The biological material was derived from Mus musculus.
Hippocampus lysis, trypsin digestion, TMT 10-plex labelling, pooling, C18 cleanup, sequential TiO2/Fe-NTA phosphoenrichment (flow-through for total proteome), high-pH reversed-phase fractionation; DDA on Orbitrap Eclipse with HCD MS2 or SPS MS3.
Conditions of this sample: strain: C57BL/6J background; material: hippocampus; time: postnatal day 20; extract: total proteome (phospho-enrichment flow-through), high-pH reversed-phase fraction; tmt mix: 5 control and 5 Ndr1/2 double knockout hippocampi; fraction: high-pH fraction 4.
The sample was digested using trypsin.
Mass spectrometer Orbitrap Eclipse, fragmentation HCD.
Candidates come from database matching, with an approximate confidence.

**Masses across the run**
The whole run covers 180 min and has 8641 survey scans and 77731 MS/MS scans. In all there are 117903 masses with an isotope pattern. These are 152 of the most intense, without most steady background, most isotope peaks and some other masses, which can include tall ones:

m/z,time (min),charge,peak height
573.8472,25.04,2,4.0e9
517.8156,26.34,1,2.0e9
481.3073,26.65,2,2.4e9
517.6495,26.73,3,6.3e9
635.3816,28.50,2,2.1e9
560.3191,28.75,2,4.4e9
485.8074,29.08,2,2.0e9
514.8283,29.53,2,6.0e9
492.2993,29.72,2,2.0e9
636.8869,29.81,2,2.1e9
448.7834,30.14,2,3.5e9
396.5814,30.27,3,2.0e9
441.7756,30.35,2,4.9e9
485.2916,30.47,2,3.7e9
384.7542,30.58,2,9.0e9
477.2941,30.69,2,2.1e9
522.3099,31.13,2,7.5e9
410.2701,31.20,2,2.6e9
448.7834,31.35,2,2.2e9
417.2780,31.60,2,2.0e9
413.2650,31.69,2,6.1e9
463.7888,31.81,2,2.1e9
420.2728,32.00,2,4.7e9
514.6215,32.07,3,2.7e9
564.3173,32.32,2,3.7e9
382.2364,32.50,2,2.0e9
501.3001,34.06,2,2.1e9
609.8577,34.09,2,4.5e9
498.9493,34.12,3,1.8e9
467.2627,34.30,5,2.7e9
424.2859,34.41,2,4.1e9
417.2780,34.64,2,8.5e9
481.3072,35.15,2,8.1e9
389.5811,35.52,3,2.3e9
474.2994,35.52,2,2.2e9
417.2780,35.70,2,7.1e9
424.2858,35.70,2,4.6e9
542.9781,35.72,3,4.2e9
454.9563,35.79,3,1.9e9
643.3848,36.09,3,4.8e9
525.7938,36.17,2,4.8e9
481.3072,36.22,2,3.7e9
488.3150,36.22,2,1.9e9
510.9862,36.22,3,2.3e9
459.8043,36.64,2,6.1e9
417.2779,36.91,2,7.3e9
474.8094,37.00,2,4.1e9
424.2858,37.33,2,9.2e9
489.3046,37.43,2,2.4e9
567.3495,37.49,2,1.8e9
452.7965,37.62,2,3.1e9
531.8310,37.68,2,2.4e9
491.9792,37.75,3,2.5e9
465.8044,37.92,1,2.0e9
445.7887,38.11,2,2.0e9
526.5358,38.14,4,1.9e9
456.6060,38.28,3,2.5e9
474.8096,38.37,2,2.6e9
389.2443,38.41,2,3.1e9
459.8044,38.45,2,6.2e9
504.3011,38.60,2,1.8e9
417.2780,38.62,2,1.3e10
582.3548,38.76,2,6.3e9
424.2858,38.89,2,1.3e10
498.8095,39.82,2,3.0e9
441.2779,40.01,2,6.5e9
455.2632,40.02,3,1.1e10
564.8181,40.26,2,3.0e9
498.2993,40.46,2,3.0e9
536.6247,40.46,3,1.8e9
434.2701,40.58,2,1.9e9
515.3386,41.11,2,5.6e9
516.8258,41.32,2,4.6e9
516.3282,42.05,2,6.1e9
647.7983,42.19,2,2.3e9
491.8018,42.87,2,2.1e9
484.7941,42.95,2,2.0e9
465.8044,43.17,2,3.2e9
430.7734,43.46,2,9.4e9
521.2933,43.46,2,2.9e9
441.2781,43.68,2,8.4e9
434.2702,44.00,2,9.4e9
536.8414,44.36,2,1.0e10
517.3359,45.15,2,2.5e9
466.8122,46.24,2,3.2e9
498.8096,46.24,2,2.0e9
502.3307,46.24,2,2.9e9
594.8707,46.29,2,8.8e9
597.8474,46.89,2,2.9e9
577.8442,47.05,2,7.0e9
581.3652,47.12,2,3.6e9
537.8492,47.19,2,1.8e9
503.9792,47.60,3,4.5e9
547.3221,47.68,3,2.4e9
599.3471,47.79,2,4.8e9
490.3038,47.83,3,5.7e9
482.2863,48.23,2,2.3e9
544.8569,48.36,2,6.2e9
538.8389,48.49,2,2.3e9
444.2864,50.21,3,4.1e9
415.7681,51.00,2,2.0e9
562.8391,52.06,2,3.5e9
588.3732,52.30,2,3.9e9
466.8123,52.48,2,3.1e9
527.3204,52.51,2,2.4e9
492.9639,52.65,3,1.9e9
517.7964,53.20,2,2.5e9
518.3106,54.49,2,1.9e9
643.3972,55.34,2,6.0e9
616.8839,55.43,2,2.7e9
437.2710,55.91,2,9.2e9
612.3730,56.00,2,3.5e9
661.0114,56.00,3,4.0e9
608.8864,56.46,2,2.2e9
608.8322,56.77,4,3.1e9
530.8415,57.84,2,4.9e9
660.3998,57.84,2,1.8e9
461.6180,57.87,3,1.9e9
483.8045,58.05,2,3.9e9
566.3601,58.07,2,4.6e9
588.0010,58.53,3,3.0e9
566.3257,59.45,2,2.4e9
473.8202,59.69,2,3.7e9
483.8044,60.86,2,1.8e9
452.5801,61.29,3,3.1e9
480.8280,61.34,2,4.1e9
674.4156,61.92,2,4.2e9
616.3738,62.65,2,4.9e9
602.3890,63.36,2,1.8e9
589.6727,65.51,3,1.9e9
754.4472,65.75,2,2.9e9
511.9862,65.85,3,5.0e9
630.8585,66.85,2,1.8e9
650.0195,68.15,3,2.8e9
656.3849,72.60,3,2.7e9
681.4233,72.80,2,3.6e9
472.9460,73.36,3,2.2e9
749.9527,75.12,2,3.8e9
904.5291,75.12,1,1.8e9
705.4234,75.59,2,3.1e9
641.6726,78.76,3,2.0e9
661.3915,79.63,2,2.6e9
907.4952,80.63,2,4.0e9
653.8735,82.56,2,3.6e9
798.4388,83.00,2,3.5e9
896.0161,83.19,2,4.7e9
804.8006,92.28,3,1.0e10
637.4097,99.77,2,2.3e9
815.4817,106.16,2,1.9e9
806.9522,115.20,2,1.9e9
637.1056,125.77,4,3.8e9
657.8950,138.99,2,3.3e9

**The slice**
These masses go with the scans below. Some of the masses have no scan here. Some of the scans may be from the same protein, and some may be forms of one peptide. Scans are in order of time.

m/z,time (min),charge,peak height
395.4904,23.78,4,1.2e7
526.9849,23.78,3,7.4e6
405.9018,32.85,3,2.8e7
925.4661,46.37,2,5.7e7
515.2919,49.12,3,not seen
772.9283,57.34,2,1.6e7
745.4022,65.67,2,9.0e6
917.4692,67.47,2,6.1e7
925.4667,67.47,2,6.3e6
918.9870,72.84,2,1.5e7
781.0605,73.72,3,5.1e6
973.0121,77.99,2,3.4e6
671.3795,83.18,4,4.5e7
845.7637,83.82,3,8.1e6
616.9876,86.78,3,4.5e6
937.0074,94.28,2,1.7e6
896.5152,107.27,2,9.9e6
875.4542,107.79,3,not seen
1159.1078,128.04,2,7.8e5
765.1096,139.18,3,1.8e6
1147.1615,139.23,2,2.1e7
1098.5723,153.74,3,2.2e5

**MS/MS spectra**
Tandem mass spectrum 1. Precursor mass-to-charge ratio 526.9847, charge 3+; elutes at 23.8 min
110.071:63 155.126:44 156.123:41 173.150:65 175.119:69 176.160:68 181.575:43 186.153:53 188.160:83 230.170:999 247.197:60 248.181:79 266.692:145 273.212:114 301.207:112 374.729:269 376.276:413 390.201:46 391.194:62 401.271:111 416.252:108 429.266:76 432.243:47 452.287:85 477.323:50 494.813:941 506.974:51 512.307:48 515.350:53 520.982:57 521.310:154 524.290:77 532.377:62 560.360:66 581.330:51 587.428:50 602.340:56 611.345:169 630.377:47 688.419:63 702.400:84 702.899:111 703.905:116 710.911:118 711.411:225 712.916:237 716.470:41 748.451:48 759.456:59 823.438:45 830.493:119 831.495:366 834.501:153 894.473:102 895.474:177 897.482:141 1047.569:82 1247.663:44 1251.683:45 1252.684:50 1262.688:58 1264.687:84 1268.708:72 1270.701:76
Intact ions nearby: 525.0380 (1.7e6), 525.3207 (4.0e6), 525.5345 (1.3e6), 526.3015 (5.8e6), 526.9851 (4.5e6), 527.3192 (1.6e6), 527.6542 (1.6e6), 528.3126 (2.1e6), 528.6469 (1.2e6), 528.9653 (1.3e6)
Peak identities: 376.276 -> y1, 532.377 -> y2, 266.692 -> y2++, 748.451 -> y4, 374.729 -> y4++, 432.243 -> y5++, 587.428 -> b1, 716.470 -> b2, 831.495 -> b3, 416.252 -> b3++, 1047.569 -> b5, 524.290 -> b5++, 602.340 -> b6++, 515.350 -> y2-NH3, 630.377 -> y3-NH3, 520.982 -> parent-H2O+++, 521.310 -> parent-NH3+++, 230.170 -> cleaved tag
Ranked matches: {"(+229.16)-K(+229.16)EDTDRK(+229.16)": "fairly confident"}
Protein: Metabotropic glutamate receptor 7 (Grm7, Q68ED2)

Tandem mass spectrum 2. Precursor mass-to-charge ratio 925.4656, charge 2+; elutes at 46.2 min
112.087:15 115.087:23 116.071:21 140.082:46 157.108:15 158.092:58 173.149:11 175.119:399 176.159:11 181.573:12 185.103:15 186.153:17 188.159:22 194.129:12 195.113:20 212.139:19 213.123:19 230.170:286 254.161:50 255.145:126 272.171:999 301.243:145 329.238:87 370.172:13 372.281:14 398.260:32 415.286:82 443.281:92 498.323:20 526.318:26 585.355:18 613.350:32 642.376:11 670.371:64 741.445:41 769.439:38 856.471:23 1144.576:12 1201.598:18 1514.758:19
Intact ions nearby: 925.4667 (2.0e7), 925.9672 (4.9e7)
Peak identities: 175.119 -> y1, 272.171 -> y2, 329.238 -> b1, 443.281 -> b2, 157.108 -> y1-H2O, 158.092 -> y1-NH3, 254.161 -> y2-H2O, 255.145 -> y2-NH3, 370.172 -> y3-NH3, 526.318 -> b3-CH4SO, 613.350 -> b4-CH4SO, 670.371 -> b5-CH4SO, 769.439 -> b6-CH4SO, 856.471 -> b7-CH4SO, 1144.576 -> b10-CH4SO, 1201.598 -> b11-CH4SO, 1514.758 -> b14-CH4SO, 301.243 -> a1, 415.286 -> a2, 112.087 -> Imm-R-NH3, 230.170 -> cleaved tag
Ranked matches: {"(+229.16)-VNM(+15.99)SGVSSSNGVVDPR": "fairly confident"}
Protein: Ubiquitin-conjugating enzyme E2 variant 1 (Ube2v1, Q9CZY3)

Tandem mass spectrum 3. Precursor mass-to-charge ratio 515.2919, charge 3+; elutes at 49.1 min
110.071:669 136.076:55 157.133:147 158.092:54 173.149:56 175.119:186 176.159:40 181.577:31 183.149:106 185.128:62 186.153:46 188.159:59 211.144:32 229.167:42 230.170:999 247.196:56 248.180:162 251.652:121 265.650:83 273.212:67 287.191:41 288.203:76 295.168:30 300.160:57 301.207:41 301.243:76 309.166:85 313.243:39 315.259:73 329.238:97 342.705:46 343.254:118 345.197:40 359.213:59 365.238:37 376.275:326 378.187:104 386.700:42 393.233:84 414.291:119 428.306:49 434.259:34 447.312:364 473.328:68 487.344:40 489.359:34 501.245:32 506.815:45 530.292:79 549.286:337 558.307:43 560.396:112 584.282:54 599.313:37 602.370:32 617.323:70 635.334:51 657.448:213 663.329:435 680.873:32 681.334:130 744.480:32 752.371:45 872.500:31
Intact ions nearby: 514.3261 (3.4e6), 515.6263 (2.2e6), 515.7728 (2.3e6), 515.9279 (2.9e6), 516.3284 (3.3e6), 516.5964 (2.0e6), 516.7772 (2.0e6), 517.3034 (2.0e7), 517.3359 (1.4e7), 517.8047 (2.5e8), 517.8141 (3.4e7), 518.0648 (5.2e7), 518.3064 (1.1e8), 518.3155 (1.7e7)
Peak identities: 376.275 -> y1, 447.312 -> y2, 560.396 -> y3, 657.448 -> y4, 744.480 -> y5, 287.191 -> b1, 434.259 -> b2, 549.286 -> b3, 663.329 -> b4, 635.334 -> a4, 110.071 -> Imm-H, 230.170 -> cleaved tag
Ranked matches: {"(+229.16)-GFDNHSPIAK(+229.16)": "confident"}
Protein: Contactin-2 (Cntn2, Q61330)

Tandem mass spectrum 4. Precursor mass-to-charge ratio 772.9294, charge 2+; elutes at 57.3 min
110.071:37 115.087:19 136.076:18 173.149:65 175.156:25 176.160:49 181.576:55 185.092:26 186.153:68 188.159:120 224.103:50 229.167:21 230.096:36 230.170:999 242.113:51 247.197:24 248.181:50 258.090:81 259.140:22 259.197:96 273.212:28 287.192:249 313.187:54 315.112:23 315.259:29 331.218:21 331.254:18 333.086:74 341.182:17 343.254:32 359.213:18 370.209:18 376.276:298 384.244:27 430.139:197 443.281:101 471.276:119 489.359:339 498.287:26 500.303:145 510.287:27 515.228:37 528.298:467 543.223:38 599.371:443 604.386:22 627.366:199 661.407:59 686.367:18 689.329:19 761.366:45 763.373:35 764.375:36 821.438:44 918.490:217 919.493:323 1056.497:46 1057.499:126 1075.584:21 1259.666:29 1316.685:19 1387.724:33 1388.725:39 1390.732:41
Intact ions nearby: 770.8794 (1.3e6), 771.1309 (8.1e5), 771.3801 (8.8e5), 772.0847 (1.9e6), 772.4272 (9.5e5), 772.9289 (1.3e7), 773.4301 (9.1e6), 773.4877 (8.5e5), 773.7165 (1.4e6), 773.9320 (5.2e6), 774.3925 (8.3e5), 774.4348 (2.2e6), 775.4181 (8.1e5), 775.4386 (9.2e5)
Peak identities: 376.276 -> y1, 489.359 -> y2, 604.386 -> y3, 661.407 -> y4, 821.438 -> y5, 918.490 -> y6, 287.192 -> b1, 384.244 -> b2, 471.276 -> b3, 528.298 -> b4, 627.366 -> b5, 1056.497 -> b9, 510.287 -> b4-H2O, 259.197 -> a1, 443.281 -> a3, 500.303 -> a4, 599.371 -> a5, 224.103 -> internal PSG-H2O, 242.113 -> internal PSG, 315.112 -> internal PC(+57.02)G, 333.086 -> internal C(+57.02)GD, 341.182 -> internal PSGV, 430.139 -> internal PC(+57.02)GD, 543.223 -> internal PC(+57.02)GDI, 230.170 -> cleaved tag
Ranked matches: {"(+229.16)-GPSGVPC(+57.02)GDIK(+229.16)": "confident"}
Protein: Metabotropic glutamate receptor 7 (Grm7, Q68ED2)

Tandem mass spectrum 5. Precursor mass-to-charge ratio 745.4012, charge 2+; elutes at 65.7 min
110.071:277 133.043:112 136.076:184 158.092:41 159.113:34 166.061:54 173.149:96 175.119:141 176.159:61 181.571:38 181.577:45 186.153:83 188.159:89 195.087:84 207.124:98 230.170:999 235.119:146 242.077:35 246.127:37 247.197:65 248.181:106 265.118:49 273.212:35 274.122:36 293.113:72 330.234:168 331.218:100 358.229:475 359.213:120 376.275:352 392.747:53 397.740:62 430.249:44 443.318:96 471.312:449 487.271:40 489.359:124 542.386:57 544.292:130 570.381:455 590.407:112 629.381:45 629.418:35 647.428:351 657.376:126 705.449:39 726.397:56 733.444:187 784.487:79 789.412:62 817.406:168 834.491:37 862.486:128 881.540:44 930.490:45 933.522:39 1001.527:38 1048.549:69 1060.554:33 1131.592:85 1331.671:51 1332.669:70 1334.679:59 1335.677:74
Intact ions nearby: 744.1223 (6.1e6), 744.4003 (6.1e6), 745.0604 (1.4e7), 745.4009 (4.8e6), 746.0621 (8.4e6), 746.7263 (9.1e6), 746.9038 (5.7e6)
Peak identities: 175.119 -> y1, 1060.554 -> y10, 1131.592 -> y11, 359.213 -> b1, 430.249 -> b2, 487.271 -> b3, 544.292 -> b4, 657.376 -> b5, 817.406 -> b6, 930.490 -> b7, 1001.527 -> b8, 158.092 -> y1-NH3, 331.218 -> a1, 629.381 -> a5, 789.412 -> a6, 133.043 -> Imm-C(cam), 230.170 -> cleaved tag
Ranked matches: {"(+229.16)-EAGGLC(+57.02)IAQSVR": "fairly confident"}
Protein: Metabotropic glutamate receptor 7 (Grm7, Q68ED2)

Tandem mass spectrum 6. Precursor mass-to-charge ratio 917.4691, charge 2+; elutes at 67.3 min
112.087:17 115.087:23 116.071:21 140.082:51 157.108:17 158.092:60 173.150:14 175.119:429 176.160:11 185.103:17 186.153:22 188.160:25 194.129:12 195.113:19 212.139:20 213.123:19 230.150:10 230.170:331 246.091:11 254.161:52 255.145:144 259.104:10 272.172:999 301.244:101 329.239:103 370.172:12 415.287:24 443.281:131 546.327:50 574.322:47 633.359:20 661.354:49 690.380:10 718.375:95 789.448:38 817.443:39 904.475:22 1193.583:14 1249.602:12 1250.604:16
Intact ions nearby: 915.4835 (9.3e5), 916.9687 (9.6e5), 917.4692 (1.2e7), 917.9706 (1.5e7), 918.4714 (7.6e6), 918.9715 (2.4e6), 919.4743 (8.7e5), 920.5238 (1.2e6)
Against scan 2, the neutral mass is about 15.99 Da lighter. The peaks in common include scan 2's b1, b2, y1 and y2.
Peak identities: 175.119 -> y1, 272.172 -> y2, 329.239 -> b1, 443.281 -> b2, 574.322 -> b3, 661.354 -> b4, 718.375 -> b5, 817.443 -> b6, 904.475 -> b7, 1249.602 -> b11, 157.108 -> y1-H2O, 158.092 -> y1-NH3, 254.161 -> y2-H2O, 255.145 -> y2-NH3, 370.172 -> y3-NH3, 301.244 -> a1, 415.287 -> a2, 546.327 -> a3, 633.359 -> a4, 690.380 -> a5, 789.448 -> a6, 246.091 -> internal NM, 259.104 -> internal SNG, 112.087 -> Imm-R-NH3, 230.170 -> cleaved tag, 1250.604 -> b11 isotope
Ranked matches: {"(+229.16)-VNMSGVSSSNGVVDPR": "confident"}
Protein: Ubiquitin-conjugating enzyme E2 variant 1 (Ube2v1, Q9CZY3)

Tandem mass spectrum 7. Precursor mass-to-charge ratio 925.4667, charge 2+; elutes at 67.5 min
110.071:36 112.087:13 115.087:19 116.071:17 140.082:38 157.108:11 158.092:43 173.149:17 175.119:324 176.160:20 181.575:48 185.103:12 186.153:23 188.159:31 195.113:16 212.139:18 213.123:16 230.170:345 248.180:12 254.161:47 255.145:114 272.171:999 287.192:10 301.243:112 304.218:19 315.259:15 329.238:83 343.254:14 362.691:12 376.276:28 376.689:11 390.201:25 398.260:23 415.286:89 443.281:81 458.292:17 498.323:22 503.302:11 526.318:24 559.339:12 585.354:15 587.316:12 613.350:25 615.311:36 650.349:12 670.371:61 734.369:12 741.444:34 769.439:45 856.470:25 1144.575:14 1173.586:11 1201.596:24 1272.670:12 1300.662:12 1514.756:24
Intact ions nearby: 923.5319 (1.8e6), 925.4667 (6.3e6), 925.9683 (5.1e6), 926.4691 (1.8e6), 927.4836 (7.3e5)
The same precursor as scan 2, but 21 min later. Recurring here: scan 2's b1, b2, y1 and y2.
Peak identities: 175.119 -> y1, 272.171 -> y2, 1173.586 -> y12, 329.238 -> b1, 443.281 -> b2, 734.369 -> b5, 157.108 -> y1-H2O, 158.092 -> y1-NH3, 254.161 -> y2-H2O, 255.145 -> y2-NH3, 526.318 -> b3-CH4SO, 613.350 -> b4-CH4SO, 670.371 -> b5-CH4SO, 769.439 -> b6-CH4SO, 856.470 -> b7-CH4SO, 1144.575 -> b10-CH4SO, 1201.596 -> b11-CH4SO, 1300.662 -> b12-CH4SO, 1514.756 -> b14-CH4SO, 301.243 -> a1, 415.286 -> a2, 112.087 -> Imm-R-NH3, 230.170 -> cleaved tag
Ranked matches: {"(+229.16)-VNM(+15.99)SGVSSSNGVVDPR": "fairly confident"}
Protein: Ubiquitin-conjugating enzyme E2 variant 1 (Ube2v1, Q9CZY3)

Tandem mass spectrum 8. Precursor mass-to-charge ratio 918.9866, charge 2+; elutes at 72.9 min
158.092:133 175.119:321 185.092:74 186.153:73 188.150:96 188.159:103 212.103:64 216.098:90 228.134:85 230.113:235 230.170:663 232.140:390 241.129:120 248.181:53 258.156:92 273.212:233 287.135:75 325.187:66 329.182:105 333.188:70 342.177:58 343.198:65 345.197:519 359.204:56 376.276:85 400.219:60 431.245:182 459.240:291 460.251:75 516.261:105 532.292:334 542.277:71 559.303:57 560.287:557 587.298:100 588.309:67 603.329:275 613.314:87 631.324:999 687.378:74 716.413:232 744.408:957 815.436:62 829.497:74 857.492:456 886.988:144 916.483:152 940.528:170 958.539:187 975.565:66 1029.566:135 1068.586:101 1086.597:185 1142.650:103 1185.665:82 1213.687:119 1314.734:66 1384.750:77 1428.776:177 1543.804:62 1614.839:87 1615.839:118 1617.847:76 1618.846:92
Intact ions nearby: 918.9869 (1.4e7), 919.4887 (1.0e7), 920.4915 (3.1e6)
Peak identities: 175.119 -> y1, 345.197 -> b1, 459.240 -> b2, 560.287 -> b3, 631.324 -> b4, 744.408 -> b5, 857.492 -> b6, 958.539 -> b7, 1086.597 -> b8, 1185.665 -> b9, 158.092 -> y1-NH3, 258.156 -> y2-CH4SO, 359.204 -> y3-CH4SO, 460.251 -> y4-CH4SO, 588.309 -> y5-CH4SO, 687.378 -> y6-CH4SO, 815.436 -> y7-CH4SO, 916.483 -> y8-CH4SO, 1029.566 -> y9-CH4SO, 1142.650 -> y10-CH4SO, 1213.687 -> y11-CH4SO, 1314.734 -> y12-CH4SO, 1428.776 -> y13-CH4SO, 542.277 -> b3-H2O, 613.314 -> b4-H2O, 940.528 -> b7-H2O, 1068.586 -> b8-H2O, 431.245 -> a2, 532.292 -> a3, 603.329 -> a4, 716.413 -> a5, 829.497 -> a6, 886.988 -> parent-CH4SO++, 212.103 -> internal TQ-H2O, 216.098 -> internal NT, 228.134 -> internal QV, 230.113 -> internal TQ, 287.135 -> internal NTA, 325.187 -> internal LTQ-H2O, 329.182 -> internal TQV, 343.198 -> internal LTQ, 400.219 -> internal NTAL, 230.170 -> cleaved tag
Ranked matches: {"(+229.16)-DNTALLTQVQTTM(+15.99)R": "confident"}
Protein: Dynactin subunit 2 (Dctn2, Q99KJ8)

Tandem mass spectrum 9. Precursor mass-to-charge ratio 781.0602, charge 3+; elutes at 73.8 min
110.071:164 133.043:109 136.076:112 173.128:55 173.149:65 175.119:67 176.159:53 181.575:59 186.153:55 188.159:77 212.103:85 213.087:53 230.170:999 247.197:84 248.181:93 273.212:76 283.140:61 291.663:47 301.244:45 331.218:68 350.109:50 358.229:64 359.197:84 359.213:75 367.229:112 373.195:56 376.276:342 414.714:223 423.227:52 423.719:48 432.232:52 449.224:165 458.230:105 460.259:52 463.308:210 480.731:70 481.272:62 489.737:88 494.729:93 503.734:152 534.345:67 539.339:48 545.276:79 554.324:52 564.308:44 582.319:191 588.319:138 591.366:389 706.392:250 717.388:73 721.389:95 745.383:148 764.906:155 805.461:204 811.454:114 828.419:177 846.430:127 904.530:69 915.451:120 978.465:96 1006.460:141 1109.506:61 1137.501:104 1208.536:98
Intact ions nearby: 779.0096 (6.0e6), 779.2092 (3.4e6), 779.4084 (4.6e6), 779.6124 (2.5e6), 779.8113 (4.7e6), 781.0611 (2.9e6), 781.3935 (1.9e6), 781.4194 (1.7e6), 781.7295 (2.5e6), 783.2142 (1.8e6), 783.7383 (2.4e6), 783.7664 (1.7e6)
Peak identities: 376.276 -> y1, 463.308 -> y2, 534.345 -> y3, 591.366 -> y4, 706.392 -> y5, 805.461 -> y6, 904.530 -> y7, 367.229 -> b1, 481.272 -> b3, 582.319 -> b4, 291.663 -> b4++, 745.383 -> b5, 373.195 -> b5++, 846.430 -> b6, 423.719 -> b6++, 1006.460 -> b7, 503.734 -> b7++, 1137.501 -> b8, 1208.536 -> b9, 564.308 -> b4-H2O, 828.419 -> b6-H2O, 414.714 -> b6-H2O++, 494.729 -> b7-H2O++, 554.324 -> a4, 717.388 -> a5, 978.465 -> a7, 1109.506 -> a8, 110.071 -> Imm-H, 133.043 -> Imm-C(cam), 136.076 -> Imm-Y, 230.170 -> cleaved tag
Ranked matches: {"(+229.16)-HGGTYTC(+57.02)MAQTVVDGASK(+229.16)": "confident"}
Protein: Contactin-2 (Cntn2, Q61330)

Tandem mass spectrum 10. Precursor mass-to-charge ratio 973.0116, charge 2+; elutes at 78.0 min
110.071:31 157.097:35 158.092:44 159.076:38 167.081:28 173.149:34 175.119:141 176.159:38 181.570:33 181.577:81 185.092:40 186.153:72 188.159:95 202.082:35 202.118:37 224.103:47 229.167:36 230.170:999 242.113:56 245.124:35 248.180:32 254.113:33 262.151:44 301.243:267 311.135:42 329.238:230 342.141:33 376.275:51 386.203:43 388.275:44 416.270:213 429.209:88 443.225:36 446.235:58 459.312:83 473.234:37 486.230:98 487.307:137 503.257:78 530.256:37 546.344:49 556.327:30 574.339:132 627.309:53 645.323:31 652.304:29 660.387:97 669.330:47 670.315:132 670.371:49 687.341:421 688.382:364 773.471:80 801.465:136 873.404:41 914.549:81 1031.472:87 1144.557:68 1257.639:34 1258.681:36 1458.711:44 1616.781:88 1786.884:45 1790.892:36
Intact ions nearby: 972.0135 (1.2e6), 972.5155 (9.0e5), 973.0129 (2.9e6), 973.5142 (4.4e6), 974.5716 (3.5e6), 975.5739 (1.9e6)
Peak identities: 175.119 -> y1, 262.151 -> y2, 446.235 -> y4, 503.257 -> y5, 687.341 -> y7, 873.404 -> y9, 1031.472 -> y11, 1144.557 -> y12, 1257.639 -> y13, 1458.711 -> y15, 1616.781 -> y17, 329.238 -> b1, 416.270 -> b2, 487.307 -> b3, 574.339 -> b4, 688.382 -> b5, 801.465 -> b6, 914.549 -> b7, 1258.681 -> b11, 158.092 -> y1-NH3, 245.124 -> y2-NH3, 429.209 -> y4-NH3, 486.230 -> y5-NH3, 669.330 -> y7-H2O, 670.315 -> y7-NH3, 556.327 -> b4-H2O, 670.371 -> b5-H2O, 301.243 -> a1, 388.275 -> a2, 459.312 -> a3, 546.344 -> a4, 660.387 -> a5, 773.471 -> a6, 157.097 -> internal PS-CO, 159.076 -> internal SA, 167.081 -> internal PS-H2O, 185.092 -> internal PS, 202.082 -> internal SN, 224.103 -> internal PSG-H2O, 242.113 -> internal PSG, 386.203 -> internal ASNI, 230.170 -> cleaved tag
Ranked matches: {"(+229.16)-VSASNILGTGEPSGPSSR": "confident"}
Protein: Contactin-2 (Cntn2, Q61330)

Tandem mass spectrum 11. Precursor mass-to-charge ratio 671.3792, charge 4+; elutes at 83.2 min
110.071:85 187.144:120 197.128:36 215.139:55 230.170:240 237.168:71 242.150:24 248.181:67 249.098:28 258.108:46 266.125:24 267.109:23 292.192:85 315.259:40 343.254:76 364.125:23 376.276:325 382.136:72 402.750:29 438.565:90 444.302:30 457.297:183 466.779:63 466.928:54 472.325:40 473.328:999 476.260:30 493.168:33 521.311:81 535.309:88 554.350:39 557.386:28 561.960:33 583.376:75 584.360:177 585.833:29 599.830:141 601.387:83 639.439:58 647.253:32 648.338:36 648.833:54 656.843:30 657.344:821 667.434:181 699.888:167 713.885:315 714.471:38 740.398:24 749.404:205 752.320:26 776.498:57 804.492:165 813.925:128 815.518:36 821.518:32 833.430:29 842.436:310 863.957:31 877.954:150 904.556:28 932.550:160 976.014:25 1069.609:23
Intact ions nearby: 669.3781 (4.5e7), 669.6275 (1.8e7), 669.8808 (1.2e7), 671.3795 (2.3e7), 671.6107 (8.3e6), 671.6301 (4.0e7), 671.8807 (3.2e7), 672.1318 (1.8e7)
Peak identities: 376.276 -> y1, 473.328 -> y2, 237.168 -> y2++, 601.387 -> y3, 714.471 -> y4, 815.518 -> y5, 343.254 -> b1, 457.297 -> b2, 554.350 -> b3, 667.434 -> b4, 804.492 -> b5, 402.750 -> b5++, 932.550 -> b6, 466.779 -> b6++, 1069.609 -> b7, 535.309 -> b7++, 599.830 -> b8++, 657.344 -> b9++, 438.565 -> b9+++, 713.885 -> b10++, 476.260 -> b10+++, 749.404 -> b11++, 813.925 -> b12++, 842.436 -> b13++, 561.960 -> b13+++, 877.954 -> b14++, 583.376 -> y3-H2O, 584.360 -> y3-NH3, 648.338 -> b9-H2O++, 648.833 -> b9-NH3++, 740.398 -> b11-H2O++, 833.430 -> b13-H2O++, 976.014 -> b16-H2O++, 315.259 -> a1, 639.439 -> a4, 776.498 -> a5, 904.556 -> a6, 187.144 -> internal IT-CO, 197.128 -> internal IT-H2O, 215.139 -> internal IT, 242.150 -> internal IQ, 249.098 -> internal HE-H2O, 258.108 -> internal AEG, 266.125 -> internal HQ, 267.109 -> internal HE, 364.125 -> internal HED-H2O, 382.136 -> internal HED, 110.071 -> Imm-H, 230.170 -> cleaved tag
Ranked matches: {"(+229.16)-INPLHQHEDIAEGAITIQPK(+229.16)": "confident"}
Protein: Metabotropic glutamate receptor 7 (Grm7, Q68ED2)

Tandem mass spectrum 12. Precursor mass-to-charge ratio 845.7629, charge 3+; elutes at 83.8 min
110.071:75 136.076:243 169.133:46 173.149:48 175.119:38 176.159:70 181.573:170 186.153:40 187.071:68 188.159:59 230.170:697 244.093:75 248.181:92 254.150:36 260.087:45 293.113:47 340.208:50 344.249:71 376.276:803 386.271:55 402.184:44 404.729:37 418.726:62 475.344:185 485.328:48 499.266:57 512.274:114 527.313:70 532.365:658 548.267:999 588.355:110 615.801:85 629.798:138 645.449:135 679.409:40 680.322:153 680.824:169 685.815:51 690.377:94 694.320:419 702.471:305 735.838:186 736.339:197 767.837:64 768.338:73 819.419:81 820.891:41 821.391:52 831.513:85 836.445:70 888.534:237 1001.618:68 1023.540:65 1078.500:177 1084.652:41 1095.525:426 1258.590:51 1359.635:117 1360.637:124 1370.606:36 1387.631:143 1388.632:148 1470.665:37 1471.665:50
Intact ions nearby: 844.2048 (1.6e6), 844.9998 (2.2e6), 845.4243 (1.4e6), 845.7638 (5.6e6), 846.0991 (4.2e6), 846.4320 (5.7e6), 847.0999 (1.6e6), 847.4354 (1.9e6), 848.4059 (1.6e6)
Peak identities: 376.276 -> y1, 475.344 -> y2, 532.365 -> y3, 645.449 -> y4, 702.471 -> y5, 831.513 -> y6, 888.534 -> y7, 1001.618 -> y8, 386.271 -> b1, 836.445 -> b5, 418.726 -> b5++, 1095.525 -> b8, 548.267 -> b8++, 1258.590 -> b9, 629.798 -> b9++, 1387.631 -> b10, 694.320 -> b10++, 767.837 -> b11++, 1084.652 -> y9-CH4SO, 527.313 -> b3-NH3, 690.377 -> b4-NH3, 819.419 -> b5-NH3, 1078.500 -> b8-NH3, 1370.606 -> b10-NH3, 1470.665 -> b11-CH4SO, 1359.635 -> a10, 187.071 -> internal GE, 244.093 -> internal GEG, 260.087 -> internal SGD, 293.113 -> internal YE, 136.076 -> Imm-Y, 230.170 -> cleaved tag, 768.338 -> b11++ isotope, 1360.637 -> a10 isotope, 1388.632 -> b10 isotope, 1471.665 -> b11-CH4SO isotope
Ranked matches: {"(+229.16)-RTGYESGDYEM(+15.99)LGEGLGVK(+229.16)": "confident"}
Protein: Dynactin subunit 2 (Dctn2, Q99KJ8)

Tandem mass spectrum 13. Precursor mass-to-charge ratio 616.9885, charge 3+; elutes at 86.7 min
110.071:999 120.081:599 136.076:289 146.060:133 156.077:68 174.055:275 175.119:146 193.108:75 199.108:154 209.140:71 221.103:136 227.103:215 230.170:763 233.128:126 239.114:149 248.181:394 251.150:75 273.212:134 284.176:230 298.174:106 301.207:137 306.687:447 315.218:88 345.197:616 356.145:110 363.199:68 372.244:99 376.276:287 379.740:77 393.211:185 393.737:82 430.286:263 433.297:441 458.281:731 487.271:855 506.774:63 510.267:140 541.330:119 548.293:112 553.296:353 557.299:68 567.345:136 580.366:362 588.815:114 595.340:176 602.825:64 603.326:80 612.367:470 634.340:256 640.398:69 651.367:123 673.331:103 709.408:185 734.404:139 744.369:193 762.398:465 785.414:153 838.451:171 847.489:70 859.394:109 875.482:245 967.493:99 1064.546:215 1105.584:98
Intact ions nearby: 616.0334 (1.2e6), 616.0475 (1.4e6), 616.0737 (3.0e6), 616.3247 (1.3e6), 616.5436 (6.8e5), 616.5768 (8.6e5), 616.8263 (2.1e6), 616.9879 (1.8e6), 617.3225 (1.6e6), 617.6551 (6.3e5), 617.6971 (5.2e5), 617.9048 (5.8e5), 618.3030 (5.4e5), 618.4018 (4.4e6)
Peak identities: 175.119 -> y1, 363.199 -> y3, 510.267 -> y4, 673.331 -> y5, 744.369 -> y6, 859.394 -> y7, 393.737 -> b5++, 1105.584 -> b8, 553.296 -> b8++, 588.815 -> b9++, 541.330 -> b3-NH3, 640.398 -> b4-NH3, 487.271 -> b7-NH3++, 120.081 -> Imm-F, 136.076 -> Imm-Y, 230.170 -> cleaved tag
Ranked matches: {"(+229.16)-RATVEGFDAYFTSR": "confident"}
Protein: Metabotropic glutamate receptor 7 (Grm7, Q68ED2)

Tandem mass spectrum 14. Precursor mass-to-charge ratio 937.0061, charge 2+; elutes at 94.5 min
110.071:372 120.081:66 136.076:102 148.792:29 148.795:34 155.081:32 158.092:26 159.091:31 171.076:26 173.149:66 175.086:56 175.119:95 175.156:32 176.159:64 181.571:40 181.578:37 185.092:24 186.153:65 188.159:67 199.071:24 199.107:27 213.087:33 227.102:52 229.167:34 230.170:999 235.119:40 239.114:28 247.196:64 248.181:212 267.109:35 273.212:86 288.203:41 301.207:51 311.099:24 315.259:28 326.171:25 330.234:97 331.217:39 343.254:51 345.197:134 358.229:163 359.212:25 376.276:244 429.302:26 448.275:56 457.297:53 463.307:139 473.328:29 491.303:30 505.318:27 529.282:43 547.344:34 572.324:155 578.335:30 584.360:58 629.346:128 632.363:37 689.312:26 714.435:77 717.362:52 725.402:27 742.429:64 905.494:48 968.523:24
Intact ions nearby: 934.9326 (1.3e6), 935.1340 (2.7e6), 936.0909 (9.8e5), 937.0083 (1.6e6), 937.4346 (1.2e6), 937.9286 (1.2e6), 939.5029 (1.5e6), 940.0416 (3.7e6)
Peak identities: 376.276 -> y1, 463.307 -> y2, 578.335 -> y3, 968.523 -> y6, 358.229 -> b1, 457.297 -> b2, 572.324 -> b3, 629.346 -> b4, 742.429 -> b5, 905.494 -> b6, 725.402 -> b5-NH3, 330.234 -> a1, 429.302 -> a2, 714.435 -> a5, 136.076 -> Imm-Y, 230.170 -> cleaved tag
Ranked matches: {"(+229.16)-QVDGIYYNLDSK(+229.16)": "confident"}
Protein: Josephin-2 (Josd2, Q9CR30)

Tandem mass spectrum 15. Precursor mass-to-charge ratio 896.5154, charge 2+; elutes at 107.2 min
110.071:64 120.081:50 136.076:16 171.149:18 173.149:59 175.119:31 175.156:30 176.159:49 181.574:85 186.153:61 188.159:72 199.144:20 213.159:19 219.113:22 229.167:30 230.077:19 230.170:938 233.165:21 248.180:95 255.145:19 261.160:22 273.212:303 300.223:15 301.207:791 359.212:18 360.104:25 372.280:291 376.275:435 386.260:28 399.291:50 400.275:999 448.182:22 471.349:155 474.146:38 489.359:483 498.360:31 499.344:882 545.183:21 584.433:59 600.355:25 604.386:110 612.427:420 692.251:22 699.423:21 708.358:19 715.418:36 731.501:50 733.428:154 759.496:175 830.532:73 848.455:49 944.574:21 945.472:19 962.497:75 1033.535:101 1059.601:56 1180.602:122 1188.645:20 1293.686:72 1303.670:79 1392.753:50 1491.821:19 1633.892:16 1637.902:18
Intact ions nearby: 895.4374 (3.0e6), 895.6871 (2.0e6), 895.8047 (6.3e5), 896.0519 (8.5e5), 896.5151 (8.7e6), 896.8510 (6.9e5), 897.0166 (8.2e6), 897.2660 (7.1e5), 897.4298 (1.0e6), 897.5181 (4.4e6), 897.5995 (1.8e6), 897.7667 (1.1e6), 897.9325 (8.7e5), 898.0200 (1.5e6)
Peak identities: 376.275 -> y1, 489.359 -> y2, 604.386 -> y3, 733.428 -> y4, 848.455 -> y5, 962.497 -> y6, 1033.535 -> y7, 1180.602 -> y8, 1293.686 -> y9, 1392.753 -> y10, 1491.821 -> y11, 301.207 -> b1, 400.275 -> b2, 499.344 -> b3, 612.427 -> b4, 759.496 -> b5, 830.532 -> b6, 944.574 -> b7, 1059.601 -> b8, 1188.645 -> b9, 1303.670 -> b10, 715.418 -> y4-H2O, 945.472 -> y6-NH3, 273.212 -> a1, 372.280 -> a2, 471.349 -> a3, 584.433 -> a4, 731.501 -> a5, 171.149 -> internal VV-CO, 199.144 -> internal VV, 213.159 -> internal VI, 219.113 -> internal FA, 230.077 -> internal ND, 233.165 -> internal IF-CO, 261.160 -> internal IF, 360.104 -> internal DED, 448.182 -> internal FAND, 474.146 -> internal NDED, 120.081 -> Imm-F, 230.170 -> cleaved tag
Ranked matches: {"(+229.16)-AVVIFANDEDIK(+229.16)": "confident"}
Protein: Metabotropic glutamate receptor 7 (Grm7, Q68ED2)

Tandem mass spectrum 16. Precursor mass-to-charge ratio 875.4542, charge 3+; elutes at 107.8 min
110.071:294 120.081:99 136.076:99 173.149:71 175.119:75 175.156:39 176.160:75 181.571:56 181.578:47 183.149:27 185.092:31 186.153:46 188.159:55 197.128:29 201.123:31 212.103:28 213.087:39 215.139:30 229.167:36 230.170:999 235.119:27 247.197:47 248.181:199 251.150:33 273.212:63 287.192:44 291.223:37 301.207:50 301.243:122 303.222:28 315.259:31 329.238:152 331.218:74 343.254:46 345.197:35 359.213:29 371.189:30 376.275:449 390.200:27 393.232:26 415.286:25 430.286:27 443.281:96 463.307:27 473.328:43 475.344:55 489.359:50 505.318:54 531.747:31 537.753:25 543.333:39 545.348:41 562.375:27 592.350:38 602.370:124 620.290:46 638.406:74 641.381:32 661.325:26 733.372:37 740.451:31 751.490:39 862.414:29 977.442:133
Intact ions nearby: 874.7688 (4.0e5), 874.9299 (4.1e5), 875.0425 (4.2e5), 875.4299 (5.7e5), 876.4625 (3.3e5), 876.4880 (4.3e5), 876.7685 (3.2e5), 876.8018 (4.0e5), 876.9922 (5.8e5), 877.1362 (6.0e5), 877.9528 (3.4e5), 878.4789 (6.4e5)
Peak identities: 376.275 -> y1, 475.344 -> y2, 638.406 -> y3, 751.490 -> y4, 602.370 -> y8++, 390.200 -> b1, 620.290 -> b3, 733.372 -> b4, 862.414 -> b5, 977.442 -> b6, 543.333 -> y7-NH3++, 110.071 -> Imm-H, 136.076 -> Imm-Y, 230.170 -> cleaved tag
Ranked matches: {"(+229.16)-C(+57.02)TELEDPMAGSTTIHLYVK(+229.16) with an M+1 precursor": "confident"}
Protein: Macrophage colony-stimulating factor 1 receptor (Csf1r, P09581)

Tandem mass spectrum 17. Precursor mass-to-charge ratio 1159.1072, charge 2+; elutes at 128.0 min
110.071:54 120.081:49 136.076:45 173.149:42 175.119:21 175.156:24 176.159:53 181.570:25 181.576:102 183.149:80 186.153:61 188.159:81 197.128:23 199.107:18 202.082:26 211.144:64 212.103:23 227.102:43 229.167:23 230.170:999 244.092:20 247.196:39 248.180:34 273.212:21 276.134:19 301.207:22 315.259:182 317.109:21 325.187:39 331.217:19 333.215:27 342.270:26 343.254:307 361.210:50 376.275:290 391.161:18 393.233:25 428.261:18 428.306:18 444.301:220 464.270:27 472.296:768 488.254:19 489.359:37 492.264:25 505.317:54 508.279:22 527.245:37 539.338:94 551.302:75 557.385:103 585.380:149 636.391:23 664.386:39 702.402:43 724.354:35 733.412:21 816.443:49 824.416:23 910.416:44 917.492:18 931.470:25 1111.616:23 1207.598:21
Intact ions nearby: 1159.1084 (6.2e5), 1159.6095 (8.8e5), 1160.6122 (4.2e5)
Peak identities: 376.275 -> y1, 539.338 -> y2, 702.402 -> y3, 816.443 -> y4, 931.470 -> y5, 343.254 -> b1, 472.296 -> b2, 585.380 -> b3, 1111.616 -> b8, 315.259 -> a1, 444.301 -> a2, 557.385 -> a3, 183.149 -> internal IP-CO, 202.082 -> internal NS, 211.144 -> internal IP, 244.092 -> internal QD, 276.134 -> internal FQ, 317.109 -> internal NSD, 325.187 -> internal PLN, 391.161 -> internal DFQ, 527.245 -> internal PLNSD, 120.081 -> Imm-F, 136.076 -> Imm-Y, 230.170 -> cleaved tag
Ranked matches: {"(+229.16)-LEIPLNSDFQDNYYK(+229.16)": "confident"}
Protein: Macrophage colony-stimulating factor 1 receptor (Csf1r, P09581)

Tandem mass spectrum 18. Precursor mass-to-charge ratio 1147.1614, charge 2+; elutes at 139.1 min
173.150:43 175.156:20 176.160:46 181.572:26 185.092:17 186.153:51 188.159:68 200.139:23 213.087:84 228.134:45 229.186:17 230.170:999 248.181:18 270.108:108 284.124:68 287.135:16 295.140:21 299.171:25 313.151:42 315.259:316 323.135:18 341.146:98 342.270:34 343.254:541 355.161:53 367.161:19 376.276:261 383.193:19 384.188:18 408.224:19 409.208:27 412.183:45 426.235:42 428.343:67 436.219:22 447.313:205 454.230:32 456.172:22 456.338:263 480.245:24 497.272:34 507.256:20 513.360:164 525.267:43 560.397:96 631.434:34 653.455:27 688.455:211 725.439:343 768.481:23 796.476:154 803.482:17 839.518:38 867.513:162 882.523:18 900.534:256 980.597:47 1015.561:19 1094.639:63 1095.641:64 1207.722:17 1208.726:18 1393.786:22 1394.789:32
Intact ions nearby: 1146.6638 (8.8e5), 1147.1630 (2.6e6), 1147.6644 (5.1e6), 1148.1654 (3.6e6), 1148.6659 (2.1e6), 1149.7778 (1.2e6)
Peak identities: 376.276 -> y1, 447.313 -> y2, 560.397 -> y3, 631.434 -> y4, 688.455 -> y5, 803.482 -> y6, 900.534 -> y7, 1015.561 -> y8, 343.254 -> b1, 456.338 -> b2, 513.360 -> b3, 725.439 -> b5, 796.476 -> b6, 867.513 -> b7, 980.597 -> b8, 1094.639 -> b9, 1207.722 -> b10, 1393.786 -> b12, 882.523 -> y7-H2O, 315.259 -> a1, 428.343 -> a2, 768.481 -> a6, 839.518 -> a7, 185.092 -> internal PD-CO, 200.139 -> internal IN-CO, 213.087 -> internal PD, 228.134 -> internal IN, 270.108 -> internal GPD, 284.124 -> internal PDA, 299.171 -> internal AIN, 341.146 -> internal GPDA, 355.161 -> internal PDAA, 383.193 -> internal LGPD, 454.230 -> internal PDGAL, 525.267 -> internal PDGALA, 230.170 -> cleaved tag, 1095.641 -> b9 isotope, 1208.726 -> b10 isotope, 1394.789 -> b12 isotope
Ranked matches: {"(+229.16)-LLGPDAAINLADPDGALAK(+229.16)": "confident"}
Protein: Dynactin subunit 2 (Dctn2, Q99KJ8)

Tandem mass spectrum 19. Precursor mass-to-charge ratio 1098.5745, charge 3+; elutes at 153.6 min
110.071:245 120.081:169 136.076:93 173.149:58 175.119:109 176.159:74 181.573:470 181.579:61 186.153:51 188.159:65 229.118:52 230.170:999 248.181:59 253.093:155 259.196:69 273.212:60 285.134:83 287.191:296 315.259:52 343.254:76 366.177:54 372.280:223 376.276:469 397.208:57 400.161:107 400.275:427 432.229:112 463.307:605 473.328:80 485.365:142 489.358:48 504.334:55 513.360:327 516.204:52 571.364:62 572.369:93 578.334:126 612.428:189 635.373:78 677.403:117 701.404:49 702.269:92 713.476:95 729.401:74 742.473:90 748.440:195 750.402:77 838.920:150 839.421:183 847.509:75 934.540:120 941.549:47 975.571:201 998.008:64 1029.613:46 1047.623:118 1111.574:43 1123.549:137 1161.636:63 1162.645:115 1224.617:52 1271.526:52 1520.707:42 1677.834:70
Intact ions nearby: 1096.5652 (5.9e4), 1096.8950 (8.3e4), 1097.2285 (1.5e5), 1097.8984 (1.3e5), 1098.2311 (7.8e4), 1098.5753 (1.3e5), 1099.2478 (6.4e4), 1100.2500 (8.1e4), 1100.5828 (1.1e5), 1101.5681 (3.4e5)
Peak identities: -
Ranked matches: not identified

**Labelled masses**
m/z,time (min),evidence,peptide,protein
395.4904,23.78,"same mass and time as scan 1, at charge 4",(+229.16)-K(+229.16)EDTDRK(+229.16),Grm7
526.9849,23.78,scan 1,(+229.16)-K(+229.16)EDTDRK(+229.16),Grm7
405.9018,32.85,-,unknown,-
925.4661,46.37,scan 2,(+229.16)-VNM(+15.99)SGVSSSNGVVDPR,Ube2v1
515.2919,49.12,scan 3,(+229.16)-GFDNHSPIAK(+229.16),Cntn2
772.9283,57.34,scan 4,(+229.16)-GPSGVPC(+57.02)GDIK(+229.16),Grm7
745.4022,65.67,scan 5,(+229.16)-EAGGLC(+57.02)IAQSVR,Grm7
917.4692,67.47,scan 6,(+229.16)-VNMSGVSSSNGVVDPR,Ube2v1
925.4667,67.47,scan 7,(+229.16)-VNM(+15.99)SGVSSSNGVVDPR,Ube2v1
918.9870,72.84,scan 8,(+229.16)-DNTALLTQVQTTM(+15.99)R,Dctn2
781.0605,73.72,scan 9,(+229.16)-HGGTYTC(+57.02)MAQTVVDGASK(+229.16),Cntn2
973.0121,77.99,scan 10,(+229.16)-VSASNILGTGEPSGPSSR,Cntn2
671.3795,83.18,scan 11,(+229.16)-INPLHQHEDIAEGAITIQPK(+229.16),Grm7
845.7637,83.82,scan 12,(+229.16)-RTGYESGDYEM(+15.99)LGEGLGVK(+229.16),Dctn2
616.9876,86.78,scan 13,(+229.16)-RATVEGFDAYFTSR,Grm7
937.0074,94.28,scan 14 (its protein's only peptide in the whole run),(+229.16)-QVDGIYYNLDSK(+229.16),Josd2 (rests on one peptide)
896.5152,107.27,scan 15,(+229.16)-AVVIFANDEDIK(+229.16),Grm7
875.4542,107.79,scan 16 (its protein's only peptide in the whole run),(+229.16)-C(+57.02)TELEDPMAGSTTIHLYVK(+229.16) with an M+1 precursor,Csf1r (rests on one peptide)
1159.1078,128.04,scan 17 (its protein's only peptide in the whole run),(+229.16)-LEIPLNSDFQDNYYK(+229.16),Csf1r (rests on one peptide)
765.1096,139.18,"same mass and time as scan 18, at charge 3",(+229.16)-LLGPDAAINLADPDGALAK(+229.16),Dctn2
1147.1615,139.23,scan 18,(+229.16)-LLGPDAAINLADPDGALAK(+229.16),Dctn2
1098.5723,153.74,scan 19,unknown,-

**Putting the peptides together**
- Scans 1, 4, 5, 11, 13 and 15: 6 peptides of Metabotropic glutamate receptor 7 (Grm7, Q68ED2). These scans cover residues 61-71, 244-255, 282-293, 320-353 and 383-389 of its 915 residues.
- Scans 3, 9 and 10: 3 peptides of Contactin-2 (Cntn2, Q61330). These scans cover residues 583-600, 633-642 and 687-704 of its 1040 residues.
- Scans 8, 12 and 18: 3 peptides of Dynactin subunit 2 (Dctn2, Q99KJ8). These scans cover residues 78-96, 157-175 and 367-380 of its 402 residues.
- Scans 16 and 17: 2 peptides of Macrophage colony-stimulating factor 1 receptor (Csf1r, P09581). These scans cover residues 84-102 and 244-258 of its 977 residues.